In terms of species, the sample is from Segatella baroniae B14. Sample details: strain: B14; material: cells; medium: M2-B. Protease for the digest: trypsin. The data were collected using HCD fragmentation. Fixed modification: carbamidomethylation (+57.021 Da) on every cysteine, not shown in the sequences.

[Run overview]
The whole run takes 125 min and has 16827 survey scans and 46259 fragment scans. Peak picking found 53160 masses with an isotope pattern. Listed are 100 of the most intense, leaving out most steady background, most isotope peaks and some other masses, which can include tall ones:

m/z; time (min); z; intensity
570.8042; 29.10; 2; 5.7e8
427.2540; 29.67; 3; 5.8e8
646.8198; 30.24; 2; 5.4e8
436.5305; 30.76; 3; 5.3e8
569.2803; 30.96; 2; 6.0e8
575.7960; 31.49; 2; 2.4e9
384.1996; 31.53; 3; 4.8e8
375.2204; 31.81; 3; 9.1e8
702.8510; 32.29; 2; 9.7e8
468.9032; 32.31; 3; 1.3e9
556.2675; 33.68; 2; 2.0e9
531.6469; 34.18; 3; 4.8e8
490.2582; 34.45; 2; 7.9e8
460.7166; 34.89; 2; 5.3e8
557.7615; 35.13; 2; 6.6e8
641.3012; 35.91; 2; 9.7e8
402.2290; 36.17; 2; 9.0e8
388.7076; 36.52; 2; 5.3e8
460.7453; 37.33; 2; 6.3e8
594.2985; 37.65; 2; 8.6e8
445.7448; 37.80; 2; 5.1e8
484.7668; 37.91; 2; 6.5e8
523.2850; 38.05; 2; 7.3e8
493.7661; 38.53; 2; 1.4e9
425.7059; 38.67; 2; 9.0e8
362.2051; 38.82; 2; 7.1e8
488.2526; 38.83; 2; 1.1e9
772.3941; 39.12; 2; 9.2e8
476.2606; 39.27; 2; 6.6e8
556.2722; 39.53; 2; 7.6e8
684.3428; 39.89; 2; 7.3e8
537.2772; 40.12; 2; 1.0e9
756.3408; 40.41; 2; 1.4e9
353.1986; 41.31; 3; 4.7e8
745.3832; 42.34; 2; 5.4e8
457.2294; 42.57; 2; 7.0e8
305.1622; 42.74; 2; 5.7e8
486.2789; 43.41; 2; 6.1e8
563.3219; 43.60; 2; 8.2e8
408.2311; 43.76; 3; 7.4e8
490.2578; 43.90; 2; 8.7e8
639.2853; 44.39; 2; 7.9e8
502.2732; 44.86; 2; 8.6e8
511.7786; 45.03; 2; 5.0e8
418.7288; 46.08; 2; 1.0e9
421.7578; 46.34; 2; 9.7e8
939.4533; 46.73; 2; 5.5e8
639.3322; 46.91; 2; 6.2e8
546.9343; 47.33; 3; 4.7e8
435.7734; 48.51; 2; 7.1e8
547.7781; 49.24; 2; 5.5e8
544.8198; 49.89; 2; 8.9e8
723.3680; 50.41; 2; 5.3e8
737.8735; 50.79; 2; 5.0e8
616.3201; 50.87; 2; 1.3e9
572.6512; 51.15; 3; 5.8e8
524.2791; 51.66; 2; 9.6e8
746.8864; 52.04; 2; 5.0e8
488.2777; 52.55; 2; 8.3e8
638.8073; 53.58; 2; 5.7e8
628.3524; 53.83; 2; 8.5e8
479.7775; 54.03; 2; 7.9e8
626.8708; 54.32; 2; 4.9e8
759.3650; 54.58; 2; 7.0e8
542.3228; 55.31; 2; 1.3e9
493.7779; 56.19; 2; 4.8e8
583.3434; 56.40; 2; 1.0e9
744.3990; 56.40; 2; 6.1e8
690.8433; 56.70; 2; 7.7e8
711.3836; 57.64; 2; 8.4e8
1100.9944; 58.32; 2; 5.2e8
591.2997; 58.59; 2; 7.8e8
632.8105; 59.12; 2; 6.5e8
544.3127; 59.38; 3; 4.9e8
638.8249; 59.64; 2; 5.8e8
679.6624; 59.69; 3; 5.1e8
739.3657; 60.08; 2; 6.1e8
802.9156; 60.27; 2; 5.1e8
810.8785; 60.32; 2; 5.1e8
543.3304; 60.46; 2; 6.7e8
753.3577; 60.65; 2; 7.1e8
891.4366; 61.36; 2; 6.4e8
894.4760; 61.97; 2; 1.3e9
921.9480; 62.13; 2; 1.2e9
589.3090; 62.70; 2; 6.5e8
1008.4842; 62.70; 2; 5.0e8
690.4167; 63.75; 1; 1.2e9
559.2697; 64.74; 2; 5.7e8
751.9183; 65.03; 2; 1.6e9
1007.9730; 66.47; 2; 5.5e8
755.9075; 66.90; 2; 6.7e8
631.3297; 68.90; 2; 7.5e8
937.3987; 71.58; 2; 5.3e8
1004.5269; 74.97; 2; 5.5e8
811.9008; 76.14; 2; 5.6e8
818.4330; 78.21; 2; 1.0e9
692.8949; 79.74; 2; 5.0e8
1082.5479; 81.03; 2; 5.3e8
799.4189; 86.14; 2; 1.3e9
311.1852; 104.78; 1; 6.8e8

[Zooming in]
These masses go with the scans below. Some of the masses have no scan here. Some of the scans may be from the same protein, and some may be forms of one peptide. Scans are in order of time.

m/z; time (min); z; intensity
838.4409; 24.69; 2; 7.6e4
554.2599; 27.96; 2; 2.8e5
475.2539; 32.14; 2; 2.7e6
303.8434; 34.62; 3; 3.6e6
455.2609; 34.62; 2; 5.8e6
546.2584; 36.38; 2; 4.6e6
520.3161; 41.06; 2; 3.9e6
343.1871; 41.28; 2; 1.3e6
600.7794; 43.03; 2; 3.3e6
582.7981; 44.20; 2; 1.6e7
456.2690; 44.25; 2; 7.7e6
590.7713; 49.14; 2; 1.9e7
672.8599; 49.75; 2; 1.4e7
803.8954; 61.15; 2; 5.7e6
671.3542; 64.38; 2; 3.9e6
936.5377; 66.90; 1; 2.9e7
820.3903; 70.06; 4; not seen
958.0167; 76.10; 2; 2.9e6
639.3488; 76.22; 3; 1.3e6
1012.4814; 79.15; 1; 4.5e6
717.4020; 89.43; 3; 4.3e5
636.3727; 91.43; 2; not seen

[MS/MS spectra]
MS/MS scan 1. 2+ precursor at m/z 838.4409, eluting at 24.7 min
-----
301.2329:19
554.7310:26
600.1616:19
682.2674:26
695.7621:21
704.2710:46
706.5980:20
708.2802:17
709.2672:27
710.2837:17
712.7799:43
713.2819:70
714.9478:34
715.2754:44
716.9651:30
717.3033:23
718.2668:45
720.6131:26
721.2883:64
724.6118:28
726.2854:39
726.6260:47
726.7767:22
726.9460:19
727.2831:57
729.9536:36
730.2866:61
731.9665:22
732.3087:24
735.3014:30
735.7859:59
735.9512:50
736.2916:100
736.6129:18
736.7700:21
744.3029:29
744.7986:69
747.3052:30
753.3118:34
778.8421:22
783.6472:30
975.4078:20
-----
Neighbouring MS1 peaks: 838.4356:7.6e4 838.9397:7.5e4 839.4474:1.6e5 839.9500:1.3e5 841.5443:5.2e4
Call: unassigned

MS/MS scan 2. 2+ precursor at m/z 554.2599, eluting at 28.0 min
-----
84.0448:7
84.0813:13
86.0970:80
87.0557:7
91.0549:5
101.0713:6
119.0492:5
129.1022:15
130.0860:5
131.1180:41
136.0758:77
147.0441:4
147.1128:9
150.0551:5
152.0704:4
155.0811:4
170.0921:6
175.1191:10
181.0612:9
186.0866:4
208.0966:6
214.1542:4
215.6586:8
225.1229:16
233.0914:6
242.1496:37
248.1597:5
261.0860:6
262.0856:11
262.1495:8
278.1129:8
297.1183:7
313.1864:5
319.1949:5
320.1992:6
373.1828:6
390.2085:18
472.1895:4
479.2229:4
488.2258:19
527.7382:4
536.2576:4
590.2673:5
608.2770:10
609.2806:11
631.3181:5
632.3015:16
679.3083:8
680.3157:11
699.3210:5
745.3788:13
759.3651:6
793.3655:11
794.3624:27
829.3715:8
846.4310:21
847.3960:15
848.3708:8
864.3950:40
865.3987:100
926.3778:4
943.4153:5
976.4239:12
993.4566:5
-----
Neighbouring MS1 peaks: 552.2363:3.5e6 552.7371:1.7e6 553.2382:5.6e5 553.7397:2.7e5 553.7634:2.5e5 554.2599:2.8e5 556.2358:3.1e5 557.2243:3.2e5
Call: NM[+15.9949]TIEEQAR
Confidence in the match: 99%
Protein: Inosine-5'-monophosphate dehydrogenase (guaB, D8DZV6, Segatella baroniae)
Annotation: imm E-H2O 84.0448, imm L/I 86.0970, a1 87.0557, imm Q 101.0713, y1 175.1191, b2 262.0856, y8-H2O^2 488.2258, y5 632.3015, y6 745.3788, y7 846.4310, y8 993.4566

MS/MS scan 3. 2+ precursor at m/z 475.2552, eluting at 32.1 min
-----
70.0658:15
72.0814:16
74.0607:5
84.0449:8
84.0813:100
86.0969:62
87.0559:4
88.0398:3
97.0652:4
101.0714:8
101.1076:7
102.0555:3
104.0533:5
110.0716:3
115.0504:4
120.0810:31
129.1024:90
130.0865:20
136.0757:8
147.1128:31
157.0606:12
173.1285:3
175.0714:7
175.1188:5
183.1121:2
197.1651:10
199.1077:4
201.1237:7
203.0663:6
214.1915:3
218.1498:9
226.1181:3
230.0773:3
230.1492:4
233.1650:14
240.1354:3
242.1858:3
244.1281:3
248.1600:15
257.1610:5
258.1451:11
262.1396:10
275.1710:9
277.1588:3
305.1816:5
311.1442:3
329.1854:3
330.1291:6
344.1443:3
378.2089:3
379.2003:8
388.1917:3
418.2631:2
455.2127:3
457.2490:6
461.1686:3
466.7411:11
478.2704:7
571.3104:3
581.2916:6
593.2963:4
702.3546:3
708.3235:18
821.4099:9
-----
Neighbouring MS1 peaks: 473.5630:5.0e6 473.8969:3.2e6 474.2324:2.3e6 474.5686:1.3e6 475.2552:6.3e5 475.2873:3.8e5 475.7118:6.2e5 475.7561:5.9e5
Call: KIDDVMTK
Confidence in the match: 99%
Protein: Inosine-5'-monophosphate dehydrogenase (guaB, D8DZV6, Segatella baroniae)
Annotation: imm V 72.0814, imm T 74.0607, imm K-NH3 84.0813, imm L/I 86.0969, imm D 88.0398, a1 101.1076, imm M 104.0533, y1-H2O 129.1024, y1-NH3 130.0865, y1 147.1128, a2 214.1915, y2-H2O 230.1492, b2 242.1858, y2 248.1600, internal DDV 330.1291, internal IDD 344.1443, y3 379.2003, b4-NH3 455.2127, internal DDVM 461.1686, precursor-NH3^2 466.7411, y4 478.2704, b5 571.3104, y5 593.2963, b6 702.3546, y6 708.3235, y7 821.4099

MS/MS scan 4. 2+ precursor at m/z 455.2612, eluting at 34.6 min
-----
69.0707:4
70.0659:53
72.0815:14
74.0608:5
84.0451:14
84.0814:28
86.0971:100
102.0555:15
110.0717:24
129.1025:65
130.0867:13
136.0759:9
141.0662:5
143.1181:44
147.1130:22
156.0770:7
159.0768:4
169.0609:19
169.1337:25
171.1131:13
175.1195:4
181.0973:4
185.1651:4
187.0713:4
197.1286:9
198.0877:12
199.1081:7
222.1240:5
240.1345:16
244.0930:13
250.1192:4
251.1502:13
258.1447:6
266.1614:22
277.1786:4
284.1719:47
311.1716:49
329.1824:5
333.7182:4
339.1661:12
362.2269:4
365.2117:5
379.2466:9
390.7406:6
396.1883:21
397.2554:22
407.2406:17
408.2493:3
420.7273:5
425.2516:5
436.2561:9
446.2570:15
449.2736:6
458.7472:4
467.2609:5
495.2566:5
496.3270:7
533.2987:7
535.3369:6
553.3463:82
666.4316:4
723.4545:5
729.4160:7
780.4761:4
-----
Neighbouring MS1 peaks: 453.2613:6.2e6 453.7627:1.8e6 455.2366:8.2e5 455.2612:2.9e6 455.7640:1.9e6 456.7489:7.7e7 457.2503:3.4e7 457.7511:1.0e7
Call: EGGIGVIHK
Confidence in the match: 99%
Protein: Inosine-5'-monophosphate dehydrogenase (guaB, D8DZV6, Segatella baroniae)
Annotation: imm V 72.0815, imm E-H2O 84.0451, imm K-NH3 84.0814, imm L/I 86.0971, a1 102.0555, imm H 110.0717, y1-H2O 129.1025, y1-NH3 130.0867, internal GI-CO 143.1181, y1 147.1130, a2 159.0768, b2-H2O 169.0609, internal GI 171.1131, b2 187.0713, b3 244.0930, internal IH 251.1502, y2-H2O 266.1614, y5^2 277.1786, y2 284.1719, y6^2 333.7182, b4-H2O 339.1661, y7^2 362.2269, y3-H2O 379.2466, y8^2 390.7406, b5-H2O 396.1883, y3 397.2554, internal GVIH 407.2406, precursor-H2O^2 446.2570, b6-H2O 495.2566, y4 496.3270, y5 553.3463, y6 666.4316, y7 723.4545, y8 780.4761

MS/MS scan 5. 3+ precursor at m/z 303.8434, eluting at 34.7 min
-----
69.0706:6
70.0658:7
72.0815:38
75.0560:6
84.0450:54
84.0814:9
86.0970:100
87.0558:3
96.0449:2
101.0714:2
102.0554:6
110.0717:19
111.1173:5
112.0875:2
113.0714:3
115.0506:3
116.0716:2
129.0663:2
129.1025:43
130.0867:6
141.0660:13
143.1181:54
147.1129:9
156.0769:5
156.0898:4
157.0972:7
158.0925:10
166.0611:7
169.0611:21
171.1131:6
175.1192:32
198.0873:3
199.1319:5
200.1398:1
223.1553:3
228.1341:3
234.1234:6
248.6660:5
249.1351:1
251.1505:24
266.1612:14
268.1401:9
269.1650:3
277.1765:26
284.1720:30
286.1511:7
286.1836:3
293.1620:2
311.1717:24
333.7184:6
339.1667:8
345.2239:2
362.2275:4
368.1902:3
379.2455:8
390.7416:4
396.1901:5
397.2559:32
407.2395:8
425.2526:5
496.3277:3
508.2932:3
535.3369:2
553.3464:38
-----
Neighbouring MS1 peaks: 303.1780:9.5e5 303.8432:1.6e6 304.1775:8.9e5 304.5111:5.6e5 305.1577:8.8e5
The same neutral mass as scan 4, at another charge and at about the same time. The peaks in common include scan 4's y2, y3, y4, y5, y5^2, y6^2, y7^2 and y8^2.
Call: EGGIGVIHK
Confidence in the match: 99%
Protein: Inosine-5'-monophosphate dehydrogenase (guaB, D8DZV6, Segatella baroniae)
Annotation: imm V 72.0815, imm E-H2O 84.0450, imm K-NH3 84.0814, imm L/I 86.0970, internal GG-CO 87.0558, a1 102.0554, imm H 110.0717, internal GG 115.0506, y1-H2O 129.1025, y1-NH3 130.0867, internal GI-CO 143.1181, y1 147.1129, internal GV 157.0972, b2-H2O 169.0611, internal GI 171.1131, y3^2 199.1319, internal IH-CO 223.1553, internal GGI 228.1341, y4^2 248.6660, internal IH 251.1505, y2-H2O 266.1612, y5^2 277.1765, y2 284.1720, y6^2 333.7184, b4-H2O 339.1667, y7^2 362.2275, y3-H2O 379.2455, y8^2 390.7416, b5-H2O 396.1901, y3 397.2559, internal GVIH 407.2395, y4 496.3277, y5 553.3464

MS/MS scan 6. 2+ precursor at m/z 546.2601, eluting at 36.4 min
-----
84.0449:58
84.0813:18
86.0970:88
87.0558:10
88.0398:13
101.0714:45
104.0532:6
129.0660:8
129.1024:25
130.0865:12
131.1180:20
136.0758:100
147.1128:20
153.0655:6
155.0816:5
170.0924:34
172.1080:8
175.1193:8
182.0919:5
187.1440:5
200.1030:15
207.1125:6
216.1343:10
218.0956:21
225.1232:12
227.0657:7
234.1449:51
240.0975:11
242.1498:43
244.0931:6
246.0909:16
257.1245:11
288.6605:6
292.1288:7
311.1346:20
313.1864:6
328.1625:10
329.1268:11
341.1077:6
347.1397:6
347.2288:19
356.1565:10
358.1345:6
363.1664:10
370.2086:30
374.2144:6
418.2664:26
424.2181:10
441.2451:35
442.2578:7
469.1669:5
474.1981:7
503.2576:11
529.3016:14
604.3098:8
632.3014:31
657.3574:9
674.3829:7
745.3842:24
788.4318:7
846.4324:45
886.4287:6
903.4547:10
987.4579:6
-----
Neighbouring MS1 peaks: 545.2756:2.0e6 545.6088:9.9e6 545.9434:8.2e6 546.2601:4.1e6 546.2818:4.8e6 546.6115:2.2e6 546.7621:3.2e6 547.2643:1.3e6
Compared with scan 2, the neutral mass is about 16.00 Da lighter. The peaks in common include scan 2's y1, y5, y6 and y7. Moved by the same mass: that scan's b2 to 246.0909.
Call: NMTIEEQAR
Confidence in the match: 99%
Protein: Inosine-5'-monophosphate dehydrogenase (guaB, D8DZV6, Segatella baroniae)
Annotation: imm E-H2O 84.0449, imm L/I 86.0970, a1 87.0558, imm Q 101.0714, imm M 104.0532, y1 175.1193, a2 218.0956, b2 246.0909, b3-H2O 329.1268, b3 347.1397, y3 374.2144, y4 503.2576, y5 632.3014, y6 745.3842, y7 846.4324
Probably mixed in: IQQAYQDNQQALSK [z=3] - y1 147.1128, y2 234.1449, b2 242.1498, y3 347.2288, b3 370.2086, y4 418.2664, b4 441.2451, b5 604.3098, y6 674.3829, y7 788.4318, y8 903.4547

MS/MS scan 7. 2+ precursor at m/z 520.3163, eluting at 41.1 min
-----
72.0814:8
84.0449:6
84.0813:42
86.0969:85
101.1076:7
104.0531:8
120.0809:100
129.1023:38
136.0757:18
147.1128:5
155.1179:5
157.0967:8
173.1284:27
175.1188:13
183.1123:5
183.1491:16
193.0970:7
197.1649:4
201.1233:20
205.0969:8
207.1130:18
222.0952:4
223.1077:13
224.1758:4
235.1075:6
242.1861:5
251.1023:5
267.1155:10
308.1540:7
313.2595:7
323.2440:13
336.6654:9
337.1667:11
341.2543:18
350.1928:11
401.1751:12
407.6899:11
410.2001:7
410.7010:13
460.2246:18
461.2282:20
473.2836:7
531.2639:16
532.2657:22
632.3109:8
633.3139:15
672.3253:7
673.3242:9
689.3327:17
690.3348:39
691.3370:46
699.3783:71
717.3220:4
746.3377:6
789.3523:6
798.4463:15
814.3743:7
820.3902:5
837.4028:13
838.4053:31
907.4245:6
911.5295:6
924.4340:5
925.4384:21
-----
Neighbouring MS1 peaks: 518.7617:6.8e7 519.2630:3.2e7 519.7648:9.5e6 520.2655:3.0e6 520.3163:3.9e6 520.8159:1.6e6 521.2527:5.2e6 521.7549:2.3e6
Call: KLVPEGIAGR
Confidence in the match: 99%
Protein: Inosine-5'-monophosphate dehydrogenase (guaB, D8DZV6, Segatella baroniae)
Annotation: imm V 72.0814, imm E-H2O 84.0449, imm K-NH3 84.0813, imm L/I 86.0969, a1 101.1076, y1 175.1188, b2-H2O 224.1758, b2 242.1861, a3 313.2595, b3-H2O 323.2440, b3 341.2543, y7^2 350.1928, y5 473.2836, y7 699.3783, y8 798.4463, y9 911.5295
Probably mixed in: LSFGTAGNNR [z=2] - b2 201.1233, y4 460.2246, y5 531.2639, y6 632.3109, y7 689.3327

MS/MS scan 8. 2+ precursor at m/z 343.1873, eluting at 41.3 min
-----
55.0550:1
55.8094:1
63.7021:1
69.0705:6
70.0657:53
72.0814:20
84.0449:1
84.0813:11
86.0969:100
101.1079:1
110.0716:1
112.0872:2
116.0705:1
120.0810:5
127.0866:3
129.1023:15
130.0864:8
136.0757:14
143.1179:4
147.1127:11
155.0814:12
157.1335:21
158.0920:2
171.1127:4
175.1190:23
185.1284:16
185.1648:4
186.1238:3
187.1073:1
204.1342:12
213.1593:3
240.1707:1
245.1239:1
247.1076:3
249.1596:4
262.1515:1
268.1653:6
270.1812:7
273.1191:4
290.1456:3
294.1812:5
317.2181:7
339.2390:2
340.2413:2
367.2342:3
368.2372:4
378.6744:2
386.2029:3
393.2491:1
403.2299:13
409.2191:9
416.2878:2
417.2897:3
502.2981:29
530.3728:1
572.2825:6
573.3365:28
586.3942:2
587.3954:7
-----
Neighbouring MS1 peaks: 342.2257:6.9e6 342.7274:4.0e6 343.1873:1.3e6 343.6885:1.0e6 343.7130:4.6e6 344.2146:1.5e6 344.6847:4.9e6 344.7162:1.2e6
Call: no reliable match

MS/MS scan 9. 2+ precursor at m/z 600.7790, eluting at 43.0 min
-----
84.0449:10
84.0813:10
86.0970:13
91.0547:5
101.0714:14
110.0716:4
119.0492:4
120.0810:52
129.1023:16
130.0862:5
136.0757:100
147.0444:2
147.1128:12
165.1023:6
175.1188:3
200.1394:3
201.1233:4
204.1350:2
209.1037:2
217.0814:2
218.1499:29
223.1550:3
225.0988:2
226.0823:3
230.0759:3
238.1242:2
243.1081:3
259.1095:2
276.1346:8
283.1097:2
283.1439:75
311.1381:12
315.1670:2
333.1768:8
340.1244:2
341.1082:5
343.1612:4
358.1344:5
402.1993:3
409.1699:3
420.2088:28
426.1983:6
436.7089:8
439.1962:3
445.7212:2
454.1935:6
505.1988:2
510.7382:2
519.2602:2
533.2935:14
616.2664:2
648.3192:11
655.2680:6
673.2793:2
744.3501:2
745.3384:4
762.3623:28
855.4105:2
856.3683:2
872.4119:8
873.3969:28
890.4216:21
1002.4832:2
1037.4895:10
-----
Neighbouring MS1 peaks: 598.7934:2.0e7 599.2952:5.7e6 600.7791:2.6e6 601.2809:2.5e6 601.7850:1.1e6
Call: YFQNDISDAK
Confidence in the match: 99%
Protein: Inosine-5'-monophosphate dehydrogenase (guaB, D8DZV6, Segatella baroniae)
Annotation: imm Q-NH3 84.0449, imm K-NH3 84.0813, imm L/I 86.0970, imm Q 101.0714, imm F 120.0810, y1-H2O 129.1023, y1-NH3 130.0862, imm Y 136.0757, y1 147.1128, y2-H2O 200.1394, y2-NH3 201.1233, y2 218.1499, internal ND 230.0759, internal QN 243.1081, internal FQ 276.1346, a2 283.1439, b2 311.1381, y3-H2O 315.1670, y3 333.1768, internal NDI 343.1612, internal QND 358.1344, y4-H2O 402.1993, y4 420.2088, y8-H2O^2 436.7089, b3 439.1962, y9-NH3^2 510.7382, y5 533.2935, y6 648.3192, y7-H2O 744.3501, y7-NH3 745.3384, y7 762.3623, y8-H2O 872.4119, y8-NH3 873.3969, y8 890.4216, y9 1037.4895

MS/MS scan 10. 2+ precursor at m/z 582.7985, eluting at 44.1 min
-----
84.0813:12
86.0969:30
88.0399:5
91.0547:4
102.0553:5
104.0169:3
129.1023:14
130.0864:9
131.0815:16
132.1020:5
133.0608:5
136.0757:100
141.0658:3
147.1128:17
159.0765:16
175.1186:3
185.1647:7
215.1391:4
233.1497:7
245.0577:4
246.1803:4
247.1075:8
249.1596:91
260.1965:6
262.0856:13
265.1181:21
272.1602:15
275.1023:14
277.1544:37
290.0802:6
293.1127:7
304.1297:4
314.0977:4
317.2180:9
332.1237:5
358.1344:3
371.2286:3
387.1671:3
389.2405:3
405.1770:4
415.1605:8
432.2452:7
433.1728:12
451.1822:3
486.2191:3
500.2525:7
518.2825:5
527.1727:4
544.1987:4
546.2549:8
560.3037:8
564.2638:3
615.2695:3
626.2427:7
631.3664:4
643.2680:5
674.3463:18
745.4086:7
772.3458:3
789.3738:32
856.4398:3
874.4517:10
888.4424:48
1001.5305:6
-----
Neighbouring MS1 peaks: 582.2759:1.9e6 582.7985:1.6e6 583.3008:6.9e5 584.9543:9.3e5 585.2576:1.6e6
Call: YLVDNGADAVK
Confidence in the match: 99%
Protein: Inosine-5'-monophosphate dehydrogenase (guaB, D8DZV6, Segatella baroniae)
Annotation: imm K-NH3 84.0813, imm L/I 86.0969, imm D 88.0399, y1-H2O 129.1023, y1-NH3 130.0864, imm Y 136.0757, y1 147.1128, y2 246.1803, a2 249.1596, b2 277.1544, y3 317.2180, internal DNGA 358.1344, y4 432.2452, y6 560.3037, y7 674.3463, y8-NH3 772.3458, y8 789.3738, y9 888.4424, y10 1001.5305

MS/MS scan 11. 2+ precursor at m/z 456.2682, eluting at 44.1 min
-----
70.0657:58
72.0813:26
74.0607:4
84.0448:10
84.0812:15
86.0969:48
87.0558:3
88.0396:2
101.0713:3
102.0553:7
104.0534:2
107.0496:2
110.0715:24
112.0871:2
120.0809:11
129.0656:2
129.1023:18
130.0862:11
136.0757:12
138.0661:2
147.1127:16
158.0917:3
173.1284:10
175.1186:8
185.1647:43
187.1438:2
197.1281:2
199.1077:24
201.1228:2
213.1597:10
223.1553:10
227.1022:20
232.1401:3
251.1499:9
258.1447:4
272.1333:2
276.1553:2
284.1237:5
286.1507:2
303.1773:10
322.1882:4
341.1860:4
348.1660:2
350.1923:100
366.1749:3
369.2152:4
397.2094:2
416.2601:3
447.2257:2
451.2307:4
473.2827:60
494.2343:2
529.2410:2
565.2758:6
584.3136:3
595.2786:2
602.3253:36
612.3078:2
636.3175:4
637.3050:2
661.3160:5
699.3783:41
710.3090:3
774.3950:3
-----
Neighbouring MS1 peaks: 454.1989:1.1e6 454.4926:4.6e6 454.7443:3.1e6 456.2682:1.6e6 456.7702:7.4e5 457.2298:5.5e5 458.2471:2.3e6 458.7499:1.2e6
Compared with scan 7, this peptide measures about 128.10 Da lighter. Recurring here: that scan's y1, y5, y7 and y7^2. Moved by the same mass: that scan's b3 to 213.1597 (b2 here).
Call: LVPEGIAGR
Confidence in the match: 99%
Protein: Inosine-5'-monophosphate dehydrogenase (guaB, D8DZV6, Segatella baroniae)
Annotation: imm P 70.0657, imm V 72.0813, imm E-H2O 84.0448, imm L/I 86.0969, internal AG-CO 101.0713, imm E 102.0553, imm R-NH3 112.0871, internal AG 129.0656, y1-NH3 158.0917, y1 175.1186, a2 185.1647, internal VP 197.1281, internal PE-CO 199.1077, b2 213.1597, internal PE 227.1022, y2 232.1401, internal PEG 284.1237, y3-NH3 286.1507, y3 303.1773, y7-H2O^2 341.1860, y7^2 350.1923, internal PEGI 397.2094, y4 416.2601, y5 473.2827, y6-H2O 584.3136, y6 602.3253, y7 699.3783

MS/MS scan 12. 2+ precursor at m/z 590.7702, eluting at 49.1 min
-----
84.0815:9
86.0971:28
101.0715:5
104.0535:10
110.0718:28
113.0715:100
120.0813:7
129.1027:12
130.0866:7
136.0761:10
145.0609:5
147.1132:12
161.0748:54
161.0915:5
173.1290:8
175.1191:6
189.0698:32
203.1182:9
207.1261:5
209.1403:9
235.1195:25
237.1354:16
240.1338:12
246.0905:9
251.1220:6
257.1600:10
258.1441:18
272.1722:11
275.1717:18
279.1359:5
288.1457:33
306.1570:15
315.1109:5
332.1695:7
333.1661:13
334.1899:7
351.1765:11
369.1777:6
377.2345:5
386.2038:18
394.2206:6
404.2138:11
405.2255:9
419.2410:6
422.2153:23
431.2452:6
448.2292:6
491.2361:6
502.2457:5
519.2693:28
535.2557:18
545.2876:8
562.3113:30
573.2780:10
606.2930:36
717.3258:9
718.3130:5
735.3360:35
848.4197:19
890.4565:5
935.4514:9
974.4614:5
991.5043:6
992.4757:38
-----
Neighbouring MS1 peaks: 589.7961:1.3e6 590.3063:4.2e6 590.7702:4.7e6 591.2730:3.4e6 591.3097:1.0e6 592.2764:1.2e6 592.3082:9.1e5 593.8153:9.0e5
Call: GMGSLEAMEQK
Confidence in the match: 99%
Protein: Inosine-5'-monophosphate dehydrogenase (guaB, D8DZV6, Segatella baroniae)
Annotation: imm K-NH3 84.0815, imm L/I 86.0971, imm Q 101.0715, imm M 104.0535, y1-H2O 129.1027, y1-NH3 130.0866, internal GS 145.0609, y1 147.1132, a2 161.0748, b2 189.0698, b3 246.0905, y2-H2O 257.1600, y2-NH3 258.1441, y2 275.1717, b4-H2O 315.1109, y3-H2O 386.2038, y3 404.2138, y4 535.2557, y5 606.2930, y6-H2O 717.3258, y6-NH3 718.3130, y6 735.3360, y7 848.4197, y8 935.4514, y9-H2O 974.4614, y9 992.4757

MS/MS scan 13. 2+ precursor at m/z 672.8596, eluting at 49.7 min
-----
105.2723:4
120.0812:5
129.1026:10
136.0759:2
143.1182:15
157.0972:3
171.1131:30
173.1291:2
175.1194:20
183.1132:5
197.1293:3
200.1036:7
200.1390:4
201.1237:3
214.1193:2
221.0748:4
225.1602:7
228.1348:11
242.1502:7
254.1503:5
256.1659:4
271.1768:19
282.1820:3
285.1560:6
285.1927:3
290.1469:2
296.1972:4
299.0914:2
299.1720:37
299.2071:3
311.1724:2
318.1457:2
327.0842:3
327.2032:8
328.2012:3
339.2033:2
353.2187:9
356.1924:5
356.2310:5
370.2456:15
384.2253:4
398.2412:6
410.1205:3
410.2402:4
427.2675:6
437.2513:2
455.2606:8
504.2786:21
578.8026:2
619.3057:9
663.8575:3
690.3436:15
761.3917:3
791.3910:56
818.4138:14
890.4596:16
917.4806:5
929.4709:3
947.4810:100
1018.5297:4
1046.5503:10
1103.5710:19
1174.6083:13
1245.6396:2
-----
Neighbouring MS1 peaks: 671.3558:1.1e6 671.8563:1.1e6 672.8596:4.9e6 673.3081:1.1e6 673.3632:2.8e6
Call: VAAGVGVTADTLDR
Confidence in the match: 99%
Protein: Inosine-5'-monophosphate dehydrogenase (guaB, D8DZV6, Segatella baroniae)
Annotation: internal GV-CO 129.1026, a2 143.1182, internal GV 157.0972, b2 171.1131, internal VT-CO 173.1291, y1 175.1194, internal VT-H2O 183.1132, internal AAG 200.1036, internal VT 201.1237, internal GVG 214.1193, internal AGV 228.1348, b3 242.1502, internal VGV 256.1659, a4 271.1768, internal AGVG 285.1560, y2 290.1469, b4 299.1720, a5 370.2456, b5 398.2412, a6 427.2675, b6-H2O 437.2513, b6 455.2606, y4 504.2786, y12-H2O^2 578.8026, y5 619.3057, precursor-H2O^2 663.8575, y6 690.3436, y7 791.3910, y8 890.4596, y9-H2O 929.4709, y9 947.4810, y10 1046.5503, y11 1103.5710, y12 1174.6083, y13 1245.6396

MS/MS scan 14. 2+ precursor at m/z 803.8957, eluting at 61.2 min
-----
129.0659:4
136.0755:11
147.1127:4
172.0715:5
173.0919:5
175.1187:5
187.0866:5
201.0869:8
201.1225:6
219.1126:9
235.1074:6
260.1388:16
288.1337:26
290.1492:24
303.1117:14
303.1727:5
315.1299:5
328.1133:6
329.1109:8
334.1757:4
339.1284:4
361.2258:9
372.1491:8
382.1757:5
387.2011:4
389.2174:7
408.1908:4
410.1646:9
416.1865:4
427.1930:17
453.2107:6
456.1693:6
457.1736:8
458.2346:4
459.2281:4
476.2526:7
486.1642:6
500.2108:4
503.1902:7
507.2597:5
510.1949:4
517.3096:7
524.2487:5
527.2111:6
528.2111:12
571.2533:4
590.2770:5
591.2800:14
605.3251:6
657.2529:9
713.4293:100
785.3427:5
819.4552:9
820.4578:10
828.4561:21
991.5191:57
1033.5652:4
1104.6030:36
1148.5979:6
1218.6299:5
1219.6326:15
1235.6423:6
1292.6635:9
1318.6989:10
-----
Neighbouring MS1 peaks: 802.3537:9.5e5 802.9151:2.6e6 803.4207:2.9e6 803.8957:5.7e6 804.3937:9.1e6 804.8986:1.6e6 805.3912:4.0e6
Call: AENGMIYDPVTIQR
Confidence in the match: 99%
Protein: Inosine-5'-monophosphate dehydrogenase (guaB, D8DZV6, Segatella baroniae)
Annotation: imm Y 136.0755, internal NG 172.0715, a2 173.0919, y1 175.1187, b2 201.0869, internal VT 201.1225, internal NGM 303.1117, b3 315.1299, b4 372.1491, b5-NH3 486.1642, b5 503.1902, y4 517.3096, y6 713.4293, y7 828.4561, y8 991.5191, y9 1104.6030, y10 1235.6423, y11 1292.6635
Probably mixed in: TWVADNVTLSNGSIK [z=2] - y1 147.1127, b2 288.1337, b3 387.2011, y6 605.3251, y8 819.4552, y12 1218.6299

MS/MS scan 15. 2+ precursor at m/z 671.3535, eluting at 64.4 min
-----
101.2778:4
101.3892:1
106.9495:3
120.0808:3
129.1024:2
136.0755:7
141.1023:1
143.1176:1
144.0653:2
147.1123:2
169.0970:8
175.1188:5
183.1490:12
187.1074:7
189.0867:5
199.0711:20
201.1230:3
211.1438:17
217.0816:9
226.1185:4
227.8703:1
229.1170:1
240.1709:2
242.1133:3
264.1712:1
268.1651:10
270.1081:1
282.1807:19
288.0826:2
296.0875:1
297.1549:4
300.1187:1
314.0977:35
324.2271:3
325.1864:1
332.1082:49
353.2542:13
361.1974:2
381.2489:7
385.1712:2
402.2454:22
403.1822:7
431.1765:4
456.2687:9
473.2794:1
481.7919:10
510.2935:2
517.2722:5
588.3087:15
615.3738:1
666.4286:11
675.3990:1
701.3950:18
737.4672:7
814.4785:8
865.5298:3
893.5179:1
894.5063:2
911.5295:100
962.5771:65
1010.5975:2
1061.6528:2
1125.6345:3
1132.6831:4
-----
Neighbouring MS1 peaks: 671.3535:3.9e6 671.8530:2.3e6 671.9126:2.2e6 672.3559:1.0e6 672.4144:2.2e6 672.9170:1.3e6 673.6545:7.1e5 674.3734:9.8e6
Call: DTDVPLIADGGLR
Confidence in the match: 99%
Protein: Inosine-5'-monophosphate dehydrogenase (guaB, D8DZV6, Segatella baroniae)
Annotation: y1 175.1188, a2 189.0867, b2-H2O 199.0711, b2 217.0816, b3-H2O 314.0977, internal PLI 324.2271, b3 332.1082, y4 402.2454, a4 403.1822, b4 431.1765, y9^2 456.2687, internal PLIAD 510.2935, y5 517.2722, y6 588.3087, y7 701.3950, y8 814.4785, y9-H2O 893.5179, y9-NH3 894.5063, y9 911.5295, y10 1010.5975, y11 1125.6345
Probably mixed in: LPAVPQAPAPLIR [z=2] - b2 211.1438, b3 282.1807, b4 381.2489, y6 666.4286, y7 737.4672, y8 865.5298, y9 962.5771, y11 1132.6831

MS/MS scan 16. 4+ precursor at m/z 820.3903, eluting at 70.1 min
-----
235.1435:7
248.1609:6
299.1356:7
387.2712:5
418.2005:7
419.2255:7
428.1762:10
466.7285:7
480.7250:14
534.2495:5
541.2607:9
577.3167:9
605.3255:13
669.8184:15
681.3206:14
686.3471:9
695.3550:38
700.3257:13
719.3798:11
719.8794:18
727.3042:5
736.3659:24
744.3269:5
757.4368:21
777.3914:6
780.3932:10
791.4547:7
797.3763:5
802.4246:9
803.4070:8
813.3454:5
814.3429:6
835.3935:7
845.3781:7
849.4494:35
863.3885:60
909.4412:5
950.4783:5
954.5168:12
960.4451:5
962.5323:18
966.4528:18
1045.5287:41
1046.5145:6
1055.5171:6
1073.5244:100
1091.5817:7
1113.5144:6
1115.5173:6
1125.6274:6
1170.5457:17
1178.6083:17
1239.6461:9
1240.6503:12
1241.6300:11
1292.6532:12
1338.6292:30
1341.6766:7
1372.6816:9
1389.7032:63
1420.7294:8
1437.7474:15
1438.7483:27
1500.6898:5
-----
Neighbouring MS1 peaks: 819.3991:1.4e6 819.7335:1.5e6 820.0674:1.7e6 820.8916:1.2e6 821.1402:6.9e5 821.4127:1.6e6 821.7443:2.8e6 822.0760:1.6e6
Call: unassigned

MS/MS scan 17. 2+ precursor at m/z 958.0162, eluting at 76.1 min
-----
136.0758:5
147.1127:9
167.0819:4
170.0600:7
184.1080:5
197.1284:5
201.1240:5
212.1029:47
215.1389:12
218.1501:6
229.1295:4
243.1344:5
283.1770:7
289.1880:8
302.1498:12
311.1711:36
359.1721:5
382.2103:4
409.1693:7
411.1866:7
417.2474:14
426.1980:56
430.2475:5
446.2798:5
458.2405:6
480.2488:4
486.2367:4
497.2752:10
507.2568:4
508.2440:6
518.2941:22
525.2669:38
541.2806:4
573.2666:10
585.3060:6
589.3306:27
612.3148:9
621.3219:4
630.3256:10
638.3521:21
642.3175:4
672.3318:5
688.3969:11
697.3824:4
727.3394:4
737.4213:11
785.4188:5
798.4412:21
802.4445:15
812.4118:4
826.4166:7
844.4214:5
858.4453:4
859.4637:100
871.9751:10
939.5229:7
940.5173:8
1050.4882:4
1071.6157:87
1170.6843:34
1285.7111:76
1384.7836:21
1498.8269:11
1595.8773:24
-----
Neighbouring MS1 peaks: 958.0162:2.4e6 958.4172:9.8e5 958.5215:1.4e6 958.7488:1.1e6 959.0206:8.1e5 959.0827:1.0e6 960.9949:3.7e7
Call: ATFPNVDVIVGNVATGAAAK
Confidence in the match: 99%
Protein: Inosine-5'-monophosphate dehydrogenase (guaB, D8DZV6, Segatella baroniae)
Annotation: y1 147.1127, internal PN-CO 184.1080, y2-NH3 201.1240, internal PN 212.1029, y2 218.1501, y3 289.1880, b3-H2O 302.1498, internal PNV 311.1711, internal FPN 359.1721, y5 417.2474, internal PNVD 426.1980, internal FPNV 458.2405, y6 518.2941, internal PNVDV 525.2669, y7 589.3306, b6-H2O 612.3148, b6 630.3256, internal PNVDVI 638.3521, y8 688.3969, b7-H2O 727.3394, y9-NH3 785.4188, y17^2 798.4412, y9 802.4445, b8-H2O 826.4166, b8 844.4214, y10 859.4637, y18^2 871.9751, y11-H2O 940.5173, y12 1071.6157, y13 1170.6843, y14 1285.7111, y15 1384.7836, y16 1498.8269, y17 1595.8773

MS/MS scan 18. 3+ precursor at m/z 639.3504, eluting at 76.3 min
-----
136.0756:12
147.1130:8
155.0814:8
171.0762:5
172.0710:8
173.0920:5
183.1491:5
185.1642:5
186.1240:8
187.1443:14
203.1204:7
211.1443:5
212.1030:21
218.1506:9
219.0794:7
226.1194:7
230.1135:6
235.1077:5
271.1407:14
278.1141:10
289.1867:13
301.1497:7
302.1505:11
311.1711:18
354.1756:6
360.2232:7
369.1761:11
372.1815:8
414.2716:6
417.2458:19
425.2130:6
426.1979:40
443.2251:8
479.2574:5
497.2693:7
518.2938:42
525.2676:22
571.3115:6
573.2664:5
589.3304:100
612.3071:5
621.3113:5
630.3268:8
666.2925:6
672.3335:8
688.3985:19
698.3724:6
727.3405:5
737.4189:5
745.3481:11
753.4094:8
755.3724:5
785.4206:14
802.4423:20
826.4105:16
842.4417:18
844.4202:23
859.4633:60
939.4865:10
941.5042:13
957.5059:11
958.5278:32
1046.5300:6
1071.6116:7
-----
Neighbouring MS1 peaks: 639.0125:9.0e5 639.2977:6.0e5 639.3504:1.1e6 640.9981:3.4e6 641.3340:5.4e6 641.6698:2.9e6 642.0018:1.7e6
Call: ATFPNVDVIVGNVATGAAAK selected as M+1
Confidence in the match: 99%
Protein: Inosine-5'-monophosphate dehydrogenase (guaB, D8DZV6, Segatella baroniae)
Annotation: y1 147.1130, b2-H2O 155.0814, internal GN 172.0710, b2 173.0920, internal PN 212.1030, y2 218.1506, internal ATG 230.1135, internal VGN 271.1407, y3 289.1867, internal ATGA 301.1497, b3-H2O 302.1505, internal PNV 311.1711, y4 360.2232, y5 417.2458, internal PNVD 426.1979, y6 518.2938, internal PNVDV 525.2676, y7 589.3304, b6 630.3268, y8 688.3985, b7-H2O 727.3405, b7 745.3481, y9-NH3 785.4206, y9 802.4423, b8-H2O 826.4105, y10-NH3 842.4417, b8 844.4202, y10 859.4633, b9-H2O 939.4865, y11-NH3 941.5042, b9 957.5059, y11 958.5278, y12 1071.6116

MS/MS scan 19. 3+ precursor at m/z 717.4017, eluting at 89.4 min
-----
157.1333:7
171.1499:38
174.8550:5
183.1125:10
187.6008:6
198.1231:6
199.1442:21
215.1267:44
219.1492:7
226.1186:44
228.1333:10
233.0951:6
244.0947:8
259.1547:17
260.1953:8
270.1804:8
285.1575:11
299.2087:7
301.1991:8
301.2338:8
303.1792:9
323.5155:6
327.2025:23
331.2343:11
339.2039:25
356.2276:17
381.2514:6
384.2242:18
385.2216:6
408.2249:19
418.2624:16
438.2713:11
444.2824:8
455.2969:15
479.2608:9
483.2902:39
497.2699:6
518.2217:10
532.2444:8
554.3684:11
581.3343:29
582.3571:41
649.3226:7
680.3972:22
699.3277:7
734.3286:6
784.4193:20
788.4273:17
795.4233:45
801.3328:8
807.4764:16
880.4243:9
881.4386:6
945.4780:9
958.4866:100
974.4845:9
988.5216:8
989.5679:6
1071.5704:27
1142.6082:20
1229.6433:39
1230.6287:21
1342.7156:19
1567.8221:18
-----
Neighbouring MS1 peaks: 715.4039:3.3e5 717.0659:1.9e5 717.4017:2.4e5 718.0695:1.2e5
Call: VVAGVGVPQLSAIYDVYSALK selected as M+1
Confidence in the match: 99%
Protein: Inosine-5'-monophosphate dehydrogenase (guaB, D8DZV6, Segatella baroniae)
Annotation: a2 171.1499, internal PQ-CO 198.1231, b2 199.1442, internal PQ 226.1186, internal VAG 228.1333, y2 260.1953, b3 270.1804, internal AGVG 285.1575, a4 299.2087, b4 327.2025, y3 331.2343, internal PQL 339.2039, y4 418.2624, internal VPQL 438.2713, a6 455.2969, b6 483.2902, internal PQLSA 497.2699, a7 554.3684, y5 581.3343, b7 582.3571, y6 680.3972, y14^2 784.4193, y7 795.4233, b9 807.4764, y8 958.4866, b11-H2O 989.5679, y9 1071.5704, y10 1142.6082, y11 1229.6433, y12 1342.7156, y14 1567.8221

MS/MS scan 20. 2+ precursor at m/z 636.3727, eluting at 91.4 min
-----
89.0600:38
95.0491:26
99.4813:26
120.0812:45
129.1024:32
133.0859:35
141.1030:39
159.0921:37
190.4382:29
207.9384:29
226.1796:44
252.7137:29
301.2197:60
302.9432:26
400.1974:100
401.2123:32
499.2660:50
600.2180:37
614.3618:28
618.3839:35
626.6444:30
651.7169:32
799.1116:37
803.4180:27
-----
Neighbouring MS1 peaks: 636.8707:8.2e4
Call: unassigned

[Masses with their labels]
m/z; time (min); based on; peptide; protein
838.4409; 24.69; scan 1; unlabelled; -
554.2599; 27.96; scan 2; NM[+15.9949]TIEEQAR; guaB
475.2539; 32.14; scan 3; KIDDVMTK; guaB
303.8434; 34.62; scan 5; EGGIGVIHK; guaB
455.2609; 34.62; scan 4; EGGIGVIHK; guaB
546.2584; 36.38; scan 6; NMTIEEQAR; guaB
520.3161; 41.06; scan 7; KLVPEGIAGR; guaB
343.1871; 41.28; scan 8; unlabelled; -
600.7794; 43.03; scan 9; YFQNDISDAK; guaB
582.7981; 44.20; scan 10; YLVDNGADAVK; guaB
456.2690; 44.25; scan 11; LVPEGIAGR; guaB
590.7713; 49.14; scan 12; GMGSLEAMEQK; guaB
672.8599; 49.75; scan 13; VAAGVGVTADTLDR; guaB
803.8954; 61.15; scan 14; AENGMIYDPVTIQR; guaB
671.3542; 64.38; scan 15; DTDVPLIADGGLR; guaB
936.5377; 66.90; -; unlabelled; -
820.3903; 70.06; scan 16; unlabelled; -
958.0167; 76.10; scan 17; ATFPNVDVIVGNVATGAAAK; guaB
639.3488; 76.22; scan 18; ATFPNVDVIVGNVATGAAAK selected as M+1; guaB
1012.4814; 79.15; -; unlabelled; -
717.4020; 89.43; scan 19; VVAGVGVPQLSAIYDVYSALK selected as M+1; guaB
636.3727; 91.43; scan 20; unlabelled; -

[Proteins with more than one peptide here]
- Scans 2, 3, 4, 5, 6, 7, 9, 10, 11, 12, 13, 14, 15, 17, 18 and 19: 13 peptides of Inosine-5'-monophosphate dehydrogenase (guaB, D8DZV6, Segatella baroniae). These scans cover residues 69-86, 94-107, 153-160, 224-237, 270-300, 313-346, 391-401 and 408-427 of its 494 residues.